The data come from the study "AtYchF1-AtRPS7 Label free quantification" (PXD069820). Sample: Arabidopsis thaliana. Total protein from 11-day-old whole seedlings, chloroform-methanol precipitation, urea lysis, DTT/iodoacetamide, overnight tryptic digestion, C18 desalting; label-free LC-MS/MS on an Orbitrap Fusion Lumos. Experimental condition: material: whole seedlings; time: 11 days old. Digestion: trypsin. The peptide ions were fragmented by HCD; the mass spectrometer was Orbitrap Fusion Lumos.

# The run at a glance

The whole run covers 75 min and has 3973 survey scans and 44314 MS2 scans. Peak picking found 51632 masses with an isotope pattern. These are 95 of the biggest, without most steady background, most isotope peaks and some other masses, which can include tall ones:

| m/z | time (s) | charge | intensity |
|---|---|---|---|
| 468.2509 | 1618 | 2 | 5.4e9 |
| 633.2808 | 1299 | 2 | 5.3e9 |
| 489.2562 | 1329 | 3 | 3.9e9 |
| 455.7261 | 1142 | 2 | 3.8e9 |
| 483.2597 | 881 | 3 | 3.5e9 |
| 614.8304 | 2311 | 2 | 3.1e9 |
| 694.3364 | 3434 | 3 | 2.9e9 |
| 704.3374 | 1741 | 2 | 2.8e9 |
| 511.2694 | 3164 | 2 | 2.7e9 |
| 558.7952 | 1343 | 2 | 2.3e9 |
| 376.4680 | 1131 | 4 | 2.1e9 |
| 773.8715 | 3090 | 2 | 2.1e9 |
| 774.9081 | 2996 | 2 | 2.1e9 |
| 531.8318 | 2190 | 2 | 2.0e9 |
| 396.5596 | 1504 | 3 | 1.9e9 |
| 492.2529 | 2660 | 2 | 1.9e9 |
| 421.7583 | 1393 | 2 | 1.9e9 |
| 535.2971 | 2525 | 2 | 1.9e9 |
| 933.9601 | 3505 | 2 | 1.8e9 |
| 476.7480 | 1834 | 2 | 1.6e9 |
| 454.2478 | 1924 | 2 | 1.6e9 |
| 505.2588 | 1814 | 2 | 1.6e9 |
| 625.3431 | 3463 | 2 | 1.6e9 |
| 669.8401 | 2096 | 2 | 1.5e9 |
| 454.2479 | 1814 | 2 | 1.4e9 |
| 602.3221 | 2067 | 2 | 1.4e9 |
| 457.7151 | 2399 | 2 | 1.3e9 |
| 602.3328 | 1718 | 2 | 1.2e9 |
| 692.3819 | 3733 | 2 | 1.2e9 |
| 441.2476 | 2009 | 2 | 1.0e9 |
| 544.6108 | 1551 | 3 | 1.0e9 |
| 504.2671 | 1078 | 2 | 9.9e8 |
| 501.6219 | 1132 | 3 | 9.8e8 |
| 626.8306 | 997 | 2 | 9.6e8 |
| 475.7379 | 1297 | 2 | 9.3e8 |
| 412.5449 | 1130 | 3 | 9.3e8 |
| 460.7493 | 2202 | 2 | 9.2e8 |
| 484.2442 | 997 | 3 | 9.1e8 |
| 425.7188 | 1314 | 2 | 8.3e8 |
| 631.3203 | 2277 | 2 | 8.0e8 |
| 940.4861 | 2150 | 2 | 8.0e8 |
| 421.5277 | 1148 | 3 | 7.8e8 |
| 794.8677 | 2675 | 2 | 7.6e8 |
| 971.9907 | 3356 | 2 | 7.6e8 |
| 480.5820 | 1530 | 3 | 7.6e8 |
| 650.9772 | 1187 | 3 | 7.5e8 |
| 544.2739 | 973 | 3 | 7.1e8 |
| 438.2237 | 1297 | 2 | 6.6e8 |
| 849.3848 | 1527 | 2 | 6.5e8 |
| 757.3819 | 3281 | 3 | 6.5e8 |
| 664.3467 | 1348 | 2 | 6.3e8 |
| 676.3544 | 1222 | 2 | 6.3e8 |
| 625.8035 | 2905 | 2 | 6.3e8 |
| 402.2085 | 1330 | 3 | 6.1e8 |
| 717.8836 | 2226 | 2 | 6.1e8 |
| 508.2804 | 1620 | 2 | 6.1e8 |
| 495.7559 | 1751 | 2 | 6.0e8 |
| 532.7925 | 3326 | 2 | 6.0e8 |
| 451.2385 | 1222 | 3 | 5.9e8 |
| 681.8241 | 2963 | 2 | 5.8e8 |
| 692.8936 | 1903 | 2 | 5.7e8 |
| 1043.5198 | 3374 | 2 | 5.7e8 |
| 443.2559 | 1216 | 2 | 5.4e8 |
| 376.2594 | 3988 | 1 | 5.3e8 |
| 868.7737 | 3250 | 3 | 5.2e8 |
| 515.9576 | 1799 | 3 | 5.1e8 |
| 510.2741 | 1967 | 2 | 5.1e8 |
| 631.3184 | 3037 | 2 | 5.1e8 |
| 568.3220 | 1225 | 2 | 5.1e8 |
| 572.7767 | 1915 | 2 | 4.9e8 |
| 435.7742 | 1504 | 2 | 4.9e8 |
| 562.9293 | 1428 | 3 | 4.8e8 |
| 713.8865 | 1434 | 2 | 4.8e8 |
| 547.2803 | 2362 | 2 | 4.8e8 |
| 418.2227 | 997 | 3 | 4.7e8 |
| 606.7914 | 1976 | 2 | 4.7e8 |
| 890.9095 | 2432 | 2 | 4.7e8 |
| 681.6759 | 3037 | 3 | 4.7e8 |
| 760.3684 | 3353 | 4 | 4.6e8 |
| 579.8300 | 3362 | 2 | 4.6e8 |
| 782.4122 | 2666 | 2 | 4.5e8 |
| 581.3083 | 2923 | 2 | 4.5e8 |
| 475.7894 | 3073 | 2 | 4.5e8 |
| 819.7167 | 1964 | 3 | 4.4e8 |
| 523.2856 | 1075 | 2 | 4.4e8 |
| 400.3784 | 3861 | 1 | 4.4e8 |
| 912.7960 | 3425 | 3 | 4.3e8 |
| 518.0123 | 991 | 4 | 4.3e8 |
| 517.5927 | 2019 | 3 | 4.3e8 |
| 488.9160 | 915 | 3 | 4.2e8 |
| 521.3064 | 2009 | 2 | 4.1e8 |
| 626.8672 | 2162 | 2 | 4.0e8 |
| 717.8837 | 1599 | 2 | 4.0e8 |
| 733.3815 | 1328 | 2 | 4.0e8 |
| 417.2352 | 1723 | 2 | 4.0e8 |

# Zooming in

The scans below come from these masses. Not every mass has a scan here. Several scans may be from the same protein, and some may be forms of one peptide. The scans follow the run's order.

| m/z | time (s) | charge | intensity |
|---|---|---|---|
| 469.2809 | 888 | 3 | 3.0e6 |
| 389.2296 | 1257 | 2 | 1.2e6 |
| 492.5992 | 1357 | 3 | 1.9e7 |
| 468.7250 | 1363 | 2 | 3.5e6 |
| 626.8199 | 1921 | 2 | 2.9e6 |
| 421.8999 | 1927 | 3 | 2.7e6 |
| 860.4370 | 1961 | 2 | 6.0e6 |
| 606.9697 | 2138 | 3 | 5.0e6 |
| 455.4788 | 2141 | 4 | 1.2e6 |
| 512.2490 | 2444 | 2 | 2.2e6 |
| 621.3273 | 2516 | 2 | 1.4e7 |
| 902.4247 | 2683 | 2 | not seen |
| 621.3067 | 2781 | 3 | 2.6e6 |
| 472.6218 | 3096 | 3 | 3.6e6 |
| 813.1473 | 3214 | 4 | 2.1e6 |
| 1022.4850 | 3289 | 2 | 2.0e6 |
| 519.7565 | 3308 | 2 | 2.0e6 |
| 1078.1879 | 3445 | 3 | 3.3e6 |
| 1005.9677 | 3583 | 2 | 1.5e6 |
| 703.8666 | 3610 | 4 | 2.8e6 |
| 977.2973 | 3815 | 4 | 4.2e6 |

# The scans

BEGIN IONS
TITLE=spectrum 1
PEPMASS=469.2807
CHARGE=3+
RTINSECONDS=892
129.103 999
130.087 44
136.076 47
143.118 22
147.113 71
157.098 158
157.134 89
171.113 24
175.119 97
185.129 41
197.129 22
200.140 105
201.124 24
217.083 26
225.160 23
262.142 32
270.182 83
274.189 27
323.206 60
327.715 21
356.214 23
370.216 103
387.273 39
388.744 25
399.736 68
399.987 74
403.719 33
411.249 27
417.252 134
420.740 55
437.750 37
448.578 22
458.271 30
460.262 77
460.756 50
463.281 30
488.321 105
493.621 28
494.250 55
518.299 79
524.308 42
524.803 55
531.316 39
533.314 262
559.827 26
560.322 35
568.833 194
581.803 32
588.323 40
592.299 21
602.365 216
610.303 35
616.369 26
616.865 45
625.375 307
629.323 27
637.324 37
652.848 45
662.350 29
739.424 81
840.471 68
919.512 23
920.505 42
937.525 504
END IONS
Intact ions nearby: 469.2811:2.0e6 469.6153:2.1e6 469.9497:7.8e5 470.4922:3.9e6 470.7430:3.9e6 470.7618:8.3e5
Peak identities:
- y1, 175.119
- y2, 274.189
- y3, 387.273
- y4, 488.321
- y5, 602.365
- y6, 739.424
- y6²⁺, 370.216
- y7, 840.471
- y7²⁺, 420.740
- y8, 937.525
- y9²⁺, 533.314
- y10²⁺, 568.833
- y11²⁺, 625.375
- y11³⁺, 417.252
- b2, 157.098
- b3, 270.182
- b12²⁺, 616.369
- y8-H2O, 919.512
- y8-NH3, 920.505
- y8-H2O²⁺, 460.262
- y8-NH3²⁺, 460.756
- y9-H2O²⁺, 524.308
- y9-NH3²⁺, 524.803
- y10-H2O²⁺, 559.827
- y10-NH3²⁺, 560.322
- y11-NH3²⁺, 616.865
- b4-H2O, 323.206
- a2, 129.103
- precursor-H2O³⁺, 463.281
- internal LA-CO, 157.134
- internal LA, 185.129
- internal AK, 200.140
Peptide: GVLAKPTHNTIVR
Match confidence: 0.99
Protein: Ornithine aminotransferase, mitochondrial (DELTA-OAT, Q9FNK4)

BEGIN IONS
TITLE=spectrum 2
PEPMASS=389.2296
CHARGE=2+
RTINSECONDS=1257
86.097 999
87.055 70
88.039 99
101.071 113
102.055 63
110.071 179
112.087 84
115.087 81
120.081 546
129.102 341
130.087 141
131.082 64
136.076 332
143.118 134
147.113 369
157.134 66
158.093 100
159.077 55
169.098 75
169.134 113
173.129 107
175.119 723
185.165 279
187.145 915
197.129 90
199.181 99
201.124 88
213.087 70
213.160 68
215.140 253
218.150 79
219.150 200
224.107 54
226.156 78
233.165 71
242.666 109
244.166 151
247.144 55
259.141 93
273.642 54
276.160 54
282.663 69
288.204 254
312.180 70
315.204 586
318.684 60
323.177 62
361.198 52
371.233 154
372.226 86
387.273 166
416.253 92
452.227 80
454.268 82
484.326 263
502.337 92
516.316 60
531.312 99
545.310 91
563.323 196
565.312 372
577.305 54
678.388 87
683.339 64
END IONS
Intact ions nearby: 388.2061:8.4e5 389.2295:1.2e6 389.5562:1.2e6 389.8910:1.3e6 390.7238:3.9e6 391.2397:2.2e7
Peak identities:
- y1, 147.113
- y2, 218.150
- y3, 315.204
- y4, 416.253
- y5, 563.323
- b2, 215.140
- y1-H2O, 129.102
- y1-NH3, 130.087
- y2-NH3, 201.124
- y5-H2O, 545.310
- b2-H2O, 197.129
- a2, 187.145
- internal PA, 169.098
- immonium L/I, 86.097
- immonium F, 120.081
Peptide: TLFTPAK
Match confidence: 0.99
Protein: Berberine bridge enzyme-like 24 (At5g44380, Q9FKV0)

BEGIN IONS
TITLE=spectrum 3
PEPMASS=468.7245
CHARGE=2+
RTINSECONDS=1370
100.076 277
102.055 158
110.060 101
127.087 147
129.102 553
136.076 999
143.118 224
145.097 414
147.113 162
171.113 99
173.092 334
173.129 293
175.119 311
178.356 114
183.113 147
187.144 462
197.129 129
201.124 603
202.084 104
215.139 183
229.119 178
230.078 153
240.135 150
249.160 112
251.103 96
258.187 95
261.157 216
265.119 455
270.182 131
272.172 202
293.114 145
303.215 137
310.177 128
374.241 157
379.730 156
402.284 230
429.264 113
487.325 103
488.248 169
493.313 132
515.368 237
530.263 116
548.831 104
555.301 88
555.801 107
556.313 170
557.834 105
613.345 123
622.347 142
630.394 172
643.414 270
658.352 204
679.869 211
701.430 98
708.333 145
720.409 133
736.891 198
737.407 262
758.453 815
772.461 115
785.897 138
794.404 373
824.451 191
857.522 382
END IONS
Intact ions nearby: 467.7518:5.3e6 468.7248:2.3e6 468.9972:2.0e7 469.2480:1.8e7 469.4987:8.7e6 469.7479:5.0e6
Peak identities:
- y1, 147.113
- y2, 261.157
- y6, 708.333
- b2, 229.119
- y1-H2O, 129.102
- a2, 201.124
Peptide: DLDFGQNK
Match confidence: 0.90
Protein: Berberine bridge enzyme-like 24 (At5g44380, Q9FKV0)
Likely interfering peptide: ATLDNDEEKVGADIVKR (4+), giving b2 173.092, y1 175.119, y2 303.215, y3 402.284, y4 515.368, y5 630.394, y6 701.430, y7 758.453, y8 857.522

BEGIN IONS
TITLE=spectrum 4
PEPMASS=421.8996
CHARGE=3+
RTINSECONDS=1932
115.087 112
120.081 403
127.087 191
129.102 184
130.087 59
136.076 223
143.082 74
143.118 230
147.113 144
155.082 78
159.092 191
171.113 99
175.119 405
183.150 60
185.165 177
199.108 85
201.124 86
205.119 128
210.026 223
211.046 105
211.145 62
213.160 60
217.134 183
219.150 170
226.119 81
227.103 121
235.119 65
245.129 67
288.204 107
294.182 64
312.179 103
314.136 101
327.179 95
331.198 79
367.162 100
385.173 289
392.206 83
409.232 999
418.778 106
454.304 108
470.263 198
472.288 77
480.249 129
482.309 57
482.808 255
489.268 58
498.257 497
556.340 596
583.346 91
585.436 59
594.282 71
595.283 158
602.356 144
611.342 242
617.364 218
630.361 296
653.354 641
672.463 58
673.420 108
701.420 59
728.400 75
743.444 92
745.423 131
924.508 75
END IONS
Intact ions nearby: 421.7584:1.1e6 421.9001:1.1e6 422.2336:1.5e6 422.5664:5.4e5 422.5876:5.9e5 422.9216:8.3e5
Peak identities:
- y1, 175.119
- y2, 312.179
- y3, 409.232
- y3²⁺, 205.119
- y5, 653.354
- y5²⁺, 327.179
- y8, 924.508
- b2, 211.145
- b5, 498.257
- b6, 611.342
- y3-NH3, 392.206
- b5-H2O, 480.249
- a2, 183.150
- a5, 470.263
- a6, 583.346
- internal PES, 314.136
- internal PESA, 385.173
- immonium F, 120.081
Peptide: IPESAIPFPHR
Match confidence: 0.99
Protein: Berberine bridge enzyme-like 24 (At5g44380, Q9FKV0)

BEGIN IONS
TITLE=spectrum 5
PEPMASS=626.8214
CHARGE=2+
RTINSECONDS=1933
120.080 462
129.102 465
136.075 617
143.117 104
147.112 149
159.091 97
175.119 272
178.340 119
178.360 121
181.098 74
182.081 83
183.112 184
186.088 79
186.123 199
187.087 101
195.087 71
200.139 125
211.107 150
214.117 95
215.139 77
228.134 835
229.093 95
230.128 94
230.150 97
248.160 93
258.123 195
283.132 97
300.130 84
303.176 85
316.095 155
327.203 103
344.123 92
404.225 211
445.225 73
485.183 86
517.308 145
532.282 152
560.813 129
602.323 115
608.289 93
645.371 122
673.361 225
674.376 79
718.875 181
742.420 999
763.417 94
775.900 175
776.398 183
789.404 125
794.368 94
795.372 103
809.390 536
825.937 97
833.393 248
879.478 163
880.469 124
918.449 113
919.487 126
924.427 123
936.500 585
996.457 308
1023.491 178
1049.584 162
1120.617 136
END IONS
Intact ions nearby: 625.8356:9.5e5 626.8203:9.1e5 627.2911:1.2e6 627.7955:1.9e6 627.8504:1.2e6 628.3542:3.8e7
Peak identities:
- y1, 175.119
- y6, 809.390
- y7, 924.427
- y8, 1023.491
- b2, 230.150
- immonium F, 120.080
Peptide: TKVDPENFFR
Match confidence: 0.90
Protein: Berberine bridge enzyme-like 24 (At5g44380, Q9FKV0)
Likely interfering peptide: INVNGGAMAIGHPLGATGAR (3+), giving b2 228.134, y3 303.176, b3 327.203, y4 404.225, y6 532.282, y7 645.371, y8 742.420, y9 879.478, y10 936.500, y11 1049.584, y12 1120.617

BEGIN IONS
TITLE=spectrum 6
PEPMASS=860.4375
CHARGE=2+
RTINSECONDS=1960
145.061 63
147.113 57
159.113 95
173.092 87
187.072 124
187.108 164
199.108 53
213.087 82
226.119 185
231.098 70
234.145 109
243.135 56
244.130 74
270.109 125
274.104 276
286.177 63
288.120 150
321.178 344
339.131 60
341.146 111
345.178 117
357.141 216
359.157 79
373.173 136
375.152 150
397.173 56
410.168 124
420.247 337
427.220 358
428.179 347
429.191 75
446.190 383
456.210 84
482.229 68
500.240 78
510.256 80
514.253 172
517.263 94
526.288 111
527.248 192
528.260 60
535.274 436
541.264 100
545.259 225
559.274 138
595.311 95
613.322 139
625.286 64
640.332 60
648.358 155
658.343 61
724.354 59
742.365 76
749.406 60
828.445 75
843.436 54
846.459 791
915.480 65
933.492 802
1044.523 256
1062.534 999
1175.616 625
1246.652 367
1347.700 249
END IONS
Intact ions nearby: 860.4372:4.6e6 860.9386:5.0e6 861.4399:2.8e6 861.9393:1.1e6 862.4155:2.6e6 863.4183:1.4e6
Peak identities:
- y1, 147.113
- y2, 234.145
- y3, 321.178
- y4, 420.247
- y5, 535.274
- y6, 648.358
- y7, 749.406
- y8, 846.459
- y9, 933.492
- y10, 1062.534
- y11, 1175.616
- y12, 1246.652
- y13, 1347.700
- b2, 187.108
- b3, 244.130
- b4, 373.173
- b6, 545.259
- b7, 658.343
- y5-H2O, 517.263
- y8-H2O, 828.445
- y9-H2O, 915.480
- y10-H2O, 1044.523
- b3-H2O, 226.119
- b5-H2O, 456.210
- b6-H2O, 527.248
- b7-H2O, 640.332
- a2, 159.113
- a4, 345.178
- internal SG, 145.061
- internal TA, 173.092
- internal GE, 187.072
- internal PT, 199.108
- internal ET-H2O, 213.087
- internal ET, 231.098
- internal IE, 243.135
- internal GET-H2O, 270.109
- internal SGE, 274.104
- internal TAI, 286.177
- internal GET, 288.120
- internal GETA, 359.157
- internal SGET, 375.152
- internal IESP, 427.220
- internal PTIDV, 526.288
- internal PTIDVS, 613.322
Peptide: VSGETAIESPTIDVSSK
Match confidence: 0.99
Protein: UDP-D-apiose/UDP-D-xylose synthase 2 (AXS2, Q9SGE0)

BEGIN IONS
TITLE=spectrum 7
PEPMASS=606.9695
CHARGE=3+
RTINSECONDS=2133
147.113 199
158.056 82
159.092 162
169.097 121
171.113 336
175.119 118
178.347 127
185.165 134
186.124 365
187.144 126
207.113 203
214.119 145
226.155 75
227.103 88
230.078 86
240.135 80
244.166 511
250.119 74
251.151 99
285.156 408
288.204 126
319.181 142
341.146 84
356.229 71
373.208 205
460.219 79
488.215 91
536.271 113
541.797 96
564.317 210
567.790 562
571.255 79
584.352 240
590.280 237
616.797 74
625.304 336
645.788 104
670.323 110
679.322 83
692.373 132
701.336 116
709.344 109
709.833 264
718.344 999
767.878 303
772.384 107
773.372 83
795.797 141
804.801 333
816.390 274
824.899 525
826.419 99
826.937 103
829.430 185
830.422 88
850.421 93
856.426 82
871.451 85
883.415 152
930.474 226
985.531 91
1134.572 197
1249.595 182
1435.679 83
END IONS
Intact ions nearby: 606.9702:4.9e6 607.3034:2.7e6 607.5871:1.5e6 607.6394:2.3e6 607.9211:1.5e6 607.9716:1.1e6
Peak identities:
- y1, 147.113
- y3, 373.208
- y4, 536.271
- y5, 692.373
- y6, 829.430
- y7, 930.474
- y9, 1134.572
- y9²⁺, 567.790
- y10, 1249.595
- y10²⁺, 625.304
- y11, 1435.679
- y11²⁺, 718.344
- y12²⁺, 767.878
- y13²⁺, 824.899
- b2, 171.113
- b3, 285.156
- b13²⁺, 772.384
- y11-H2O²⁺, 709.344
- y11-NH3²⁺, 709.833
- y13-NH3²⁺, 816.390
- internal NV-CO, 186.124
- internal NV, 214.119
- internal PE, 227.103
- immonium W, 159.092
Peptide: GLNVWDGFTHRYPEK
Match confidence: 0.99
Protein: Myrosinase 2 (TGG2, Q9C5C2) (or a close relative)

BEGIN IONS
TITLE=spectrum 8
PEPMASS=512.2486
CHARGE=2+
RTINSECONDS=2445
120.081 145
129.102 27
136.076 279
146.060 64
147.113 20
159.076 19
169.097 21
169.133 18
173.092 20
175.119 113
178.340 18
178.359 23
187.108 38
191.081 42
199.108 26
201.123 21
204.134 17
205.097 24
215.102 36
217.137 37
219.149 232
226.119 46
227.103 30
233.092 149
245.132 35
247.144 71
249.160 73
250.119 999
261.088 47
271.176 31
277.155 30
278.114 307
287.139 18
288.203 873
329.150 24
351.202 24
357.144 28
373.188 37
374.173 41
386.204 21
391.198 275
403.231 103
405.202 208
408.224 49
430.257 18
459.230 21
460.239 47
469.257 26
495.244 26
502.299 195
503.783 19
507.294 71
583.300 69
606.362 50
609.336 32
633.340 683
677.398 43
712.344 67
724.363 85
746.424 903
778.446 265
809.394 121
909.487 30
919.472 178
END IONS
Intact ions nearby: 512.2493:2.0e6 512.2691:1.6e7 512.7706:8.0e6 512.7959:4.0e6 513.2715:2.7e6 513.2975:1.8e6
Peak identities:
- y1, 175.119
- y3, 469.257
- y4, 583.300
- y5, 712.344
- y6, 809.394
- y6²⁺, 405.202
- b2, 215.102
- a2, 187.108
- immonium F, 120.081
Peptide: VDPENFFR
Match confidence: 0.90
Protein: Berberine bridge enzyme-like 24 (At5g44380, Q9FKV0) (or a close relative)
Likely interfering peptide: FVTAVVGFGK (2+), giving y1 147.113, y2 204.134, b2 247.144, y3 351.202, y4 408.224, y5 507.294, y6 606.362, y7 677.398, y8 778.446

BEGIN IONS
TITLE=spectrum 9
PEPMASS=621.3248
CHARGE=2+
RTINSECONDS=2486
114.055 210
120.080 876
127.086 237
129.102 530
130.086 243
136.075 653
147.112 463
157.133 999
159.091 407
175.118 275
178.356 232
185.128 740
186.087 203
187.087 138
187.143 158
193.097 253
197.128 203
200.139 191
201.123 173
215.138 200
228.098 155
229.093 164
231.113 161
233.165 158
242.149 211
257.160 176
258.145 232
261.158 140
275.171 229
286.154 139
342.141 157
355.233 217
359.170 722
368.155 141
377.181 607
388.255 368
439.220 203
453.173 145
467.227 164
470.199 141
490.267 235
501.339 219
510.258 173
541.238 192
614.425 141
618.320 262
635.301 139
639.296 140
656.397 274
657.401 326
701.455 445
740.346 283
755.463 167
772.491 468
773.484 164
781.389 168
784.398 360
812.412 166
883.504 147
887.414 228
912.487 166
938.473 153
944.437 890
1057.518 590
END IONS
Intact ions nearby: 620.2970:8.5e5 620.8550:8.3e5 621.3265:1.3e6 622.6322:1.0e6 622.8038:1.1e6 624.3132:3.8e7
Peak identities:
- y1, 147.112
- y3, 439.220
- y4, 510.258
- y5, 639.296
- y6, 740.346
- y7, 887.414
- y8, 944.437
- y9, 1057.518
- b2, 185.128
- b4, 355.233
- y1-H2O, 129.102
- y1-NH3, 130.086
- y2-H2O, 258.145
- a2, 157.133
- immonium F, 120.080
- immonium Y, 136.075
Peptide: AILGFTEAYEK
Match confidence: 0.99
Protein: Trihelix transcription factor ASIL1 (ASIL1, Q9SYG2)

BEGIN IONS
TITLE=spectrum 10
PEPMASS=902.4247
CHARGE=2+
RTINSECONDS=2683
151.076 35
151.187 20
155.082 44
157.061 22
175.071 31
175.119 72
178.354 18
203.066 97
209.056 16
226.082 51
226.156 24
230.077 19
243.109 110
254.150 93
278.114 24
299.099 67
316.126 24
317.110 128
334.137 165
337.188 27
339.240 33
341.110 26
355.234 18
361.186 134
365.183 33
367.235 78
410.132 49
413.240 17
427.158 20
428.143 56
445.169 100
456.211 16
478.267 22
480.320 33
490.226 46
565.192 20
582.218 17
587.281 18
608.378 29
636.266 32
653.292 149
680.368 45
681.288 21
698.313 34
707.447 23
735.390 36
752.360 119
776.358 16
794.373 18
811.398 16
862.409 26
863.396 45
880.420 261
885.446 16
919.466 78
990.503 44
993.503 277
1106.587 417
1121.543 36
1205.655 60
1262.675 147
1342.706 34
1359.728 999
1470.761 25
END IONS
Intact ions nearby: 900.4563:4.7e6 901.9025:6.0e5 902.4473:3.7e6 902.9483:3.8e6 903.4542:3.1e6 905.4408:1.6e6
Peak identities:
- y1, 175.119
- y8, 919.466
- y9, 990.503
- y10, 1121.543
- y4-NH3, 456.211
Peptide: EIYNYMAPYVSSNPR
Match confidence: 0.90
Protein: Berberine bridge enzyme-like 24 (At5g44380, Q9FKV0)

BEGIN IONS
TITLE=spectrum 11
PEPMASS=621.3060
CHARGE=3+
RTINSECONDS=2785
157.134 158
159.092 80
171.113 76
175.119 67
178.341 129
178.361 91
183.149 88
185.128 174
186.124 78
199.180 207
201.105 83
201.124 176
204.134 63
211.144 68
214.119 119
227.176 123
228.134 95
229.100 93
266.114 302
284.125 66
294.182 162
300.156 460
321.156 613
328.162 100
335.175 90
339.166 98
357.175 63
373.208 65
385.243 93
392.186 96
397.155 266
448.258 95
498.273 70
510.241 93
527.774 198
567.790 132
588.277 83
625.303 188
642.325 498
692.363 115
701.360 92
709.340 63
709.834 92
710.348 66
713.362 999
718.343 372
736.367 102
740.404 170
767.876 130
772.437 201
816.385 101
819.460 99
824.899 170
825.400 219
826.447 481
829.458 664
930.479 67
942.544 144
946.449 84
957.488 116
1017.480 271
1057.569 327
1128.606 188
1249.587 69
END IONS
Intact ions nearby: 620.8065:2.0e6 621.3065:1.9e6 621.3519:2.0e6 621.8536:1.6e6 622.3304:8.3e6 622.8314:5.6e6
Relative to scan 7, this peptide measures about 43.01 Da heavier. Recurring here: scan 7's y3, y7, y9²⁺, y10, y10²⁺, y11²⁺, y12²⁺ and y13²⁺. Moved by the same mass: scan 7's b2 to 214.119, b3 to 328.162.
Peak identities:
- y3, 373.208
- y7, 930.479
- y9²⁺, 567.790
- y10, 1249.587
- y10²⁺, 625.303
- y11²⁺, 718.343
- y12²⁺, 767.876
- y13²⁺, 824.899
- b2, 214.119
- b3, 328.162
- y11-H2O²⁺, 709.340
- y11-NH3²⁺, 709.834
- y13-NH3²⁺, 816.385
- a2, 186.124
- immonium W, 159.092
- y13²⁺+i, 825.400
Peptide: [+43.0058]-GLNVWDGFTHRYPEK
Match confidence: 0.70
Other contenders: something unlisted [0.30]
Protein: Myrosinase 2 (TGG2, Q9C5C2) (or a close relative), if the peptide is right

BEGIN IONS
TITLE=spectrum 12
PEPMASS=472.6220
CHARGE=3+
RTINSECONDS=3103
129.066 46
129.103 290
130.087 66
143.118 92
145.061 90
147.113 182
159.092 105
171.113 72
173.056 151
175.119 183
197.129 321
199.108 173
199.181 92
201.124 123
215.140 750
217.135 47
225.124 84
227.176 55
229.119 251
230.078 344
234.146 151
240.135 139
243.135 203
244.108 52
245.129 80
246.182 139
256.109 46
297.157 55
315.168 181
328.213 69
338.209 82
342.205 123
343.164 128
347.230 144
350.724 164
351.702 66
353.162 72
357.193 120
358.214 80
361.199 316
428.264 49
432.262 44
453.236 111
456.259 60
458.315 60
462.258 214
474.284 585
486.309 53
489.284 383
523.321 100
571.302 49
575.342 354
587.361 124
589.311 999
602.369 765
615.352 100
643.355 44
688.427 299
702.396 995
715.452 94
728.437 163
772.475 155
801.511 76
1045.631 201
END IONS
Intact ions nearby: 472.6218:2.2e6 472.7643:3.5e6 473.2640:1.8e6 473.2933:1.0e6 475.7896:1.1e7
Peak identities:
- y1, 147.113
- y2, 234.146
- y3, 347.230
- y4, 462.258
- y5, 575.342
- y6, 688.427
- y7, 801.511
- y9, 1045.631
- y9²⁺, 523.321
- b2, 243.135
- b5, 615.352
- b6, 728.437
- y1-H2O, 129.103
- y1-NH3, 130.087
- b2-H2O, 225.124
- a2, 215.140
- a5, 587.361
- internal LLD, 342.205
- internal PFI, 358.214
- internal KPFI, 486.309
Peptide: IEKPFILLDLSK
Match confidence: 0.99
Protein: Berberine bridge enzyme-like 24 (At5g44380, Q9FKV0)
Likely interfering peptide: DGGILGWVK (2+), giving b2 173.056, b3 230.078, y2 246.182, b4 343.164, y3 432.262, y4 489.284, y5 602.369, y6 715.452, y7 772.475

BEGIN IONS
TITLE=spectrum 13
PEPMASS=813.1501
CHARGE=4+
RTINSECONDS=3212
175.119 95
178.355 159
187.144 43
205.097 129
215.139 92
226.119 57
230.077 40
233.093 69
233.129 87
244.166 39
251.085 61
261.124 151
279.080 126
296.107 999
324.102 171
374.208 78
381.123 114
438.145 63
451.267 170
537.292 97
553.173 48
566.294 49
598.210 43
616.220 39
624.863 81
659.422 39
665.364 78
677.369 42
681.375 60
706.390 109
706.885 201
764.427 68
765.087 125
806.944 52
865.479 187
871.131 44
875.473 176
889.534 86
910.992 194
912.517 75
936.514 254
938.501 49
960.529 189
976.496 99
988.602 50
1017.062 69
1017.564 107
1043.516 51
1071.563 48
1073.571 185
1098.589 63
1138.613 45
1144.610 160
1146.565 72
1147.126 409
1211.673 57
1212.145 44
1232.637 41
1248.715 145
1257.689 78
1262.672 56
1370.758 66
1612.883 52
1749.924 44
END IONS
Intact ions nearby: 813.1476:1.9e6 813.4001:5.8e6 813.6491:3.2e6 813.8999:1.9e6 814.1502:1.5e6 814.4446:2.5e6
Peak identities:
- y1, 175.119
- y3, 451.267
- y4, 566.294
- y5, 665.364
- y6, 764.427
- y7, 865.479
- y8, 936.514
- y9, 1073.571
- y9²⁺, 537.292
- y10, 1144.610
- y11, 1257.689
- y14, 1612.883
- y14²⁺, 806.944
- y15, 1749.924
- y15²⁺, 875.473
- y16²⁺, 910.992
- y17²⁺, 960.529
- y18²⁺, 1017.062
- y19²⁺, 1098.589
- y20²⁺, 1147.126
- y20³⁺, 765.087
- b2, 324.102
- b3, 381.123
- b4, 438.145
- b5, 553.173
- y6-NH3²⁺, 374.208
- y20-NH3²⁺, 1138.613
- a2, 296.107
- internal GGD, 230.077
- internal PY-CO, 233.129
- internal PY, 261.124
- internal PYIVAH, 681.375
- y18²⁺+i, 1017.564
Peptide: C[+57.0215]YGGDSSTEPYIVAHNQLLAHATVVDLYR
Match confidence: 0.99
Protein: Myrosinase 2 (TGG2, Q9C5C2)

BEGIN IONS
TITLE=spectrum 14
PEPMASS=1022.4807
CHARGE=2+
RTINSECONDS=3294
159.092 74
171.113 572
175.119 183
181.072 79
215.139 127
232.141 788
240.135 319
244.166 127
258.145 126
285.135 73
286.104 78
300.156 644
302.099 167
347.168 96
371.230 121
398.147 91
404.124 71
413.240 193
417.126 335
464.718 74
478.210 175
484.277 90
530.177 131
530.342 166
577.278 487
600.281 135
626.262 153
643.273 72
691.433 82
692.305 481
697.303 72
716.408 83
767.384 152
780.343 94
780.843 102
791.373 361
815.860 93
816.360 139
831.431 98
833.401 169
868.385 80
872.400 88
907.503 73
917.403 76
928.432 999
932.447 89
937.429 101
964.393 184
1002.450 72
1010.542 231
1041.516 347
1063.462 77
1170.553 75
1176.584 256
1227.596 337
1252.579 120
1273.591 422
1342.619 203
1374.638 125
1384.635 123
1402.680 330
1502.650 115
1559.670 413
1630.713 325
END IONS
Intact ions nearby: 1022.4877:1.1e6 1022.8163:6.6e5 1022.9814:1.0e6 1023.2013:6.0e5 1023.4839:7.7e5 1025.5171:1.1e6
Peak identities:
- y1, 175.119
- y2, 232.141
- y3, 347.168
- y4, 478.210
- y5, 577.278
- y6, 692.305
- y7, 791.373
- y8, 928.432
- y9, 1041.516
- y10, 1227.596
- y11, 1342.619
- y12, 1502.650
- y13, 1559.670
- y13²⁺, 780.343
- y14, 1630.713
- y14²⁺, 815.860
- y15²⁺, 872.400
- b2, 171.113
- b3, 300.156
- b4, 413.240
- b5, 484.277
- b8, 816.360
- b11, 1252.579
- internal AGC[+57.0215]D, 404.124
- immonium W, 159.092
- y13²⁺+i, 780.843
Peptide: AVELAGC[+57.0215]DWIHVDVMDGR at M+1
Match confidence: 0.99
Protein: Ribulose-5-phosphate-3-epimerase, chloroplastic (RPE, Q9SAU2)

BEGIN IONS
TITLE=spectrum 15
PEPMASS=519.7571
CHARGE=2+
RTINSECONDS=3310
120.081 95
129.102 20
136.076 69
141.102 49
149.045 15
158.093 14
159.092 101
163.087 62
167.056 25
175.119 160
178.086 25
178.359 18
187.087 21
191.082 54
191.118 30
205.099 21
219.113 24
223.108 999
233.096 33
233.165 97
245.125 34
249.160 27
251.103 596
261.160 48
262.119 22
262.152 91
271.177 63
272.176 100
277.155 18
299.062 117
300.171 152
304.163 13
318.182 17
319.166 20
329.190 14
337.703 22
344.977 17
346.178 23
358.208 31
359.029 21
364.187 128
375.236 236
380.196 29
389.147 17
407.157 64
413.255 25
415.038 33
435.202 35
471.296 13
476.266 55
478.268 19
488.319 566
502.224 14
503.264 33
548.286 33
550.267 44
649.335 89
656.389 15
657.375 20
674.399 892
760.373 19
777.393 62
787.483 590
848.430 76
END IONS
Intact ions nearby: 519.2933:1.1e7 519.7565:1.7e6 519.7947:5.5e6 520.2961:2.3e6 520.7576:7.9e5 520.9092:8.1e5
Peak identities: no assignments
Peptide: unassigned
Some peaks fit a peptide that may have been co-isolated: SYLWILSR (2+), giving y1 175.119, b2 251.103, y2 262.152, b3 364.187, y3 375.236, y4 488.319, b4 550.267, y5 674.399, y6 787.483

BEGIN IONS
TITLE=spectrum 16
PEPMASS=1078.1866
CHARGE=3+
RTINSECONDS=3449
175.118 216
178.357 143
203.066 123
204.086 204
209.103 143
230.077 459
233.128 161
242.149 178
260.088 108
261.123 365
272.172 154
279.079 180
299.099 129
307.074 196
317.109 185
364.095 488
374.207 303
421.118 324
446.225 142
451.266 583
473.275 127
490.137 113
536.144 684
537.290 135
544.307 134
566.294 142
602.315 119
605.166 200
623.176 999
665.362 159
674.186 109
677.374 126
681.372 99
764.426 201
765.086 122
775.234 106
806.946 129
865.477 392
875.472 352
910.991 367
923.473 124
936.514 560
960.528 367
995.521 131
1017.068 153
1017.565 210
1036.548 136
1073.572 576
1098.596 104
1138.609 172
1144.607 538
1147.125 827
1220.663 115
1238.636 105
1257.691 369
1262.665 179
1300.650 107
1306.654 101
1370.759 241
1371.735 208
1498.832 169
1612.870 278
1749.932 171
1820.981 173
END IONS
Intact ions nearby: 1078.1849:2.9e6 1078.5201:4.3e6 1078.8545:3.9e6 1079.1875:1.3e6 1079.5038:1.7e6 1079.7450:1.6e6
Compared with scan 13, this peptide measures about 17.03 Da lighter. The peaks in common include scan 13's y14²⁺, y15, y15²⁺, y16²⁺, y17²⁺, y18²⁺, y19²⁺ and y20²⁺. Moved by the same mass: scan 13's b2 to 307.074, b3 to 364.095, b4 to 421.118, b5 to 536.144.
Peak identities:
- y1, 175.118
- y3, 451.266
- y4, 566.294
- y5, 665.362
- y6, 764.426
- y7, 865.477
- y8, 936.514
- y9, 1073.572
- y9²⁺, 537.290
- y10, 1144.607
- y11, 1257.691
- y13, 1498.832
- y14, 1612.870
- y14²⁺, 806.946
- y15, 1749.932
- y15²⁺, 875.472
- y16, 1820.981
- y16²⁺, 910.991
- y17²⁺, 960.528
- y18²⁺, 1017.068
- y19²⁺, 1098.596
- y20²⁺, 1147.125
- b2, 307.074
- b3, 364.095
- b4, 421.118
- b5, 536.144
- b6, 623.176
- y6-NH3²⁺, 374.207
- y12-NH3²⁺, 677.374
- y20-NH3²⁺, 1138.609
- b6-H2O, 605.166
- a2, 279.079
- internal DS, 203.066
- internal AH, 209.103
- internal GGD, 230.077
- internal PY-CO, 233.128
- internal QL, 242.149
- internal GDS, 260.088
- internal PY, 261.123
- internal GGDS, 317.109
- internal PYIV, 473.275
- internal PYIVAH, 681.372
- y18²⁺+i, 1017.565
Peptide: C[+39.9949]YGGDSSTEPYIVAHNQLLAHATVVDLYR
Match confidence: 0.75
Other contenders: something unlisted [0.25]
Protein: Myrosinase 2 (TGG2, Q9C5C2), if the peptide is right

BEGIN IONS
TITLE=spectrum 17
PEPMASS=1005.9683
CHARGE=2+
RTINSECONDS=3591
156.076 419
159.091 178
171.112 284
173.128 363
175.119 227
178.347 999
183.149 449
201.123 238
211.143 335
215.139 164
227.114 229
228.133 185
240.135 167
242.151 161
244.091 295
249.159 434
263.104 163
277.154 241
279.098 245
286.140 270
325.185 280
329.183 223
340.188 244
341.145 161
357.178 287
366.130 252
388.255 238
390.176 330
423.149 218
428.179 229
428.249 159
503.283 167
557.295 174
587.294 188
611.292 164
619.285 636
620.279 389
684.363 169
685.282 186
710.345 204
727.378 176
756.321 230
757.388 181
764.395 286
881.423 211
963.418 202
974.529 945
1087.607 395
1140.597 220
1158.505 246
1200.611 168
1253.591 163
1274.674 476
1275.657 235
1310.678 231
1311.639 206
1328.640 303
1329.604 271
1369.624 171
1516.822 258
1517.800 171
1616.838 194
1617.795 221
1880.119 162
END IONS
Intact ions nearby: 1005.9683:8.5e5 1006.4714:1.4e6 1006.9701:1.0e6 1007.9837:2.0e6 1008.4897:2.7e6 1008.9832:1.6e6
Peak identities:
- y1, 156.076
- y2, 227.114
- y3, 390.176
- y5, 619.285
- y7, 881.423
- y9, 1158.505
- y11, 1328.640
- b4, 423.149
- y10-H2O, 1253.591
Peptide: GSYDFLGLNYYVTQYAH
Match confidence: 0.99
Protein: Myrosinase 2 (TGG2, Q9C5C2)

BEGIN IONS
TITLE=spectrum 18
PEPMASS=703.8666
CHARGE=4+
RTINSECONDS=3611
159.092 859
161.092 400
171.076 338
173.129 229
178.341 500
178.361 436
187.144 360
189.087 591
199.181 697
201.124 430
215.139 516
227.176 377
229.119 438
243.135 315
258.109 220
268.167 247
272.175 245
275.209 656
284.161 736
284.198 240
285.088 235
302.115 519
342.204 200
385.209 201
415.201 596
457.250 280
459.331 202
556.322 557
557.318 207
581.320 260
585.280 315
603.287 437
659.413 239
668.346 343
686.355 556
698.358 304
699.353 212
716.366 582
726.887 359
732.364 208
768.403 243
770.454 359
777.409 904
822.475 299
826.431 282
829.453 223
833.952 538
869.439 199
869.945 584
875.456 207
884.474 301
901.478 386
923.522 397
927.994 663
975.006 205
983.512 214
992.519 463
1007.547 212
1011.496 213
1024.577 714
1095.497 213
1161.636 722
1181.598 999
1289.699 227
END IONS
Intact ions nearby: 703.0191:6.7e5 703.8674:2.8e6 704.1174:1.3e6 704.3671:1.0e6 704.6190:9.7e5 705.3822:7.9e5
Peak identities:
- y2, 275.209
- y4, 459.331
- y6, 659.413
- y7, 822.475
- y8, 923.522
- y9, 1024.577
- y10, 1161.636
- y10²⁺, 581.320
- y11, 1289.699
- y12²⁺, 726.887
- y13²⁺, 777.409
- y14²⁺, 833.952
- y15²⁺, 884.474
- y16²⁺, 927.994
- y17²⁺, 992.519
- y22³⁺, 875.456
- b2, 189.087
- b5, 603.287
- b6, 716.366
- b7, 829.453
- y9-NH3, 1007.547
- y13-H2O²⁺, 768.403
- y17-H2O²⁺, 983.512
- b2-H2O, 171.076
- b3-H2O, 284.161
- b5-H2O, 585.280
- b6-H2O, 698.358
- a2, 161.092
- internal SL-CO, 173.129
- internal TL-CO, 187.144
- internal LL-CO, 199.181
- internal SL, 201.124
- internal TL, 215.139
- internal LL, 227.176
- internal DL, 229.119
- internal LE, 243.135
- internal WD, 302.115
- internal DLL, 342.204
- internal AEAI, 385.209
- internal LWD, 415.201
- immonium W, 159.092
Peptide: TSLWDLLESTLTYQHTTYAEAIKK
Match confidence: 0.99
Protein: UDP-D-apiose/UDP-D-xylose synthase 2 (AXS2, Q9SGE0)

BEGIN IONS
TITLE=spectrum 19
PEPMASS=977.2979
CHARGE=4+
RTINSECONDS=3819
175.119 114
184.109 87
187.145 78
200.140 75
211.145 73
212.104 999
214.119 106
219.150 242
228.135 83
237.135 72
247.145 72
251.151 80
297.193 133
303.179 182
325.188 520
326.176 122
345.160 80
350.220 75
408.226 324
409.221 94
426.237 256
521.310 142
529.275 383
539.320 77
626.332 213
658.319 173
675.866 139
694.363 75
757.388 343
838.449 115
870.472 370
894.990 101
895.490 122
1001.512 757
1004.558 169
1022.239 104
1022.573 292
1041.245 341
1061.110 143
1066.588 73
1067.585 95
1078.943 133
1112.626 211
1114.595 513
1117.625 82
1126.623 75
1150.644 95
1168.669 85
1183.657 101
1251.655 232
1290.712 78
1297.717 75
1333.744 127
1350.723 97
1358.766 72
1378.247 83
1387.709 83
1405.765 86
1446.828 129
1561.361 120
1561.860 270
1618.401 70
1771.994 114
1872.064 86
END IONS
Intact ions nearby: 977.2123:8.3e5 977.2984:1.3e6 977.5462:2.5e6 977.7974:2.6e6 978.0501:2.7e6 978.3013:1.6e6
Peak identities:
- y1, 175.119
- y2, 303.179
- y4, 529.275
- y5, 658.319
- y6, 757.388
- y7, 870.472
- y8, 1001.512
- y9, 1114.595
- y10, 1251.655
- y10²⁺, 626.332
- y11, 1350.723
- y11²⁺, 675.866
- y14²⁺, 838.449
- y15²⁺, 894.990
- y24²⁺, 1378.247
- y27³⁺, 1022.239
- y28²⁺, 1561.361
- y28³⁺, 1041.245
- y29³⁺, 1078.943
- y30³⁺, 1112.626
- b2, 247.145
- a2, 219.150
- internal PN-CO, 184.109
- internal NI-CO, 200.140
- internal PL, 211.145
- internal PN, 212.104
- internal NI, 228.135
- internal VH, 237.135
- internal HL, 251.151
- internal PNI, 325.188
- internal VHL, 350.220
- internal PNIT, 426.237
- internal PNITI, 539.320
- y15²⁺+i, 895.490
- y27³⁺+i, 1022.573
- y28²⁺+i, 1561.860
Peptide: FVPNITIGPLVVDALRPVTDLPLDVHLMIVEPEQR
Match confidence: 0.99
Protein: Ribulose-5-phosphate-3-epimerase, chloroplastic (RPE, Q9SAU2)

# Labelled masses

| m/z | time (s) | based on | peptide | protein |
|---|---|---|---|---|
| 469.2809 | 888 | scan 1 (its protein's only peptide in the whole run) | GVLAKPTHNTIVR | DELTA-OAT (rests on one peptide) |
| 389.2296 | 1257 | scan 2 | TLFTPAK | At5g44380 |
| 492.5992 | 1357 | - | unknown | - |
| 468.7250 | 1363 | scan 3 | DLDFGQNK | At5g44380 |
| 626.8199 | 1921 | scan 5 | TKVDPENFFR | At5g44380 |
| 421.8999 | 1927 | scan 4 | IPESAIPFPHR | At5g44380 |
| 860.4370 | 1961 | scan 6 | VSGETAIESPTIDVSSK | AXS2 |
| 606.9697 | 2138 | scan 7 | GLNVWDGFTHRYPEK | TGG2 (or a close relative) |
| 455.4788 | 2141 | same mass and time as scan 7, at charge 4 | GLNVWDGFTHRYPEK | TGG2 (or a close relative) |
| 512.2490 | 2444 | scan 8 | VDPENFFR | At5g44380 (or a close relative) |
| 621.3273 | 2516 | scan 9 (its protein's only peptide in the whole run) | AILGFTEAYEK | ASIL1 (rests on one peptide) |
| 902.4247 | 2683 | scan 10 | EIYNYMAPYVSSNPR | At5g44380 |
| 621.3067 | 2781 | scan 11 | [+43.0058]-GLNVWDGFTHRYPEK (uncertain) | TGG2 (or a close relative), if the peptide is right |
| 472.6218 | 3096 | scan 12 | IEKPFILLDLSK | At5g44380 |
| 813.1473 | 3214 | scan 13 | C[+57.0215]YGGDSSTEPYIVAHNQLLAHATVVDLYR | TGG2 |
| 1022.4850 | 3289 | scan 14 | AVELAGC[+57.0215]DWIHVDVMDGR at M+1 | RPE |
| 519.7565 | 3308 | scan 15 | unknown | - |
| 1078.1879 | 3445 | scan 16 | C[+39.9949]YGGDSSTEPYIVAHNQLLAHATVVDLYR (uncertain) | TGG2, if the peptide is right |
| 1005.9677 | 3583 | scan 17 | GSYDFLGLNYYVTQYAH | TGG2 |
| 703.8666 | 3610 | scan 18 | TSLWDLLESTLTYQHTTYAEAIKK | AXS2 |
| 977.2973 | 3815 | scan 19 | FVPNITIGPLVVDALRPVTDLPLDVHLMIVEPEQR | RPE |

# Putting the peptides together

- Scans 2, 3, 4, 5, 8, 10 and 12: 7 peptides of Berberine bridge enzyme-like 24 (At5g44380, Q9FKV0). These scans cover residues 55-61, 131-142, 424-434, 463-477, 485-492 and 522-531 of its 541 residues. 1 of the peptides could also come from a close relative.
- Scans 6 and 18: 2 peptides of UDP-D-apiose/UDP-D-xylose synthase 2 (AXS2, Q9SGE0). These scans cover residues 312-328 and 358-381 of its 389 residues.
- Scans 7, 13 and 17: 3 peptides of Myrosinase 2 (TGG2, Q9C5C2). These scans cover residues 77-91, 244-272 and 349-365 of its 547 residues. 1 of the peptides could also come from a close relative. Scans 11 and 16 may belong here too.
- Scans 14 and 19: 2 peptides of Ribulose-5-phosphate-3-epimerase, chloroplastic (RPE, Q9SAU2). These scans cover residues 78-130 of its 281 residues.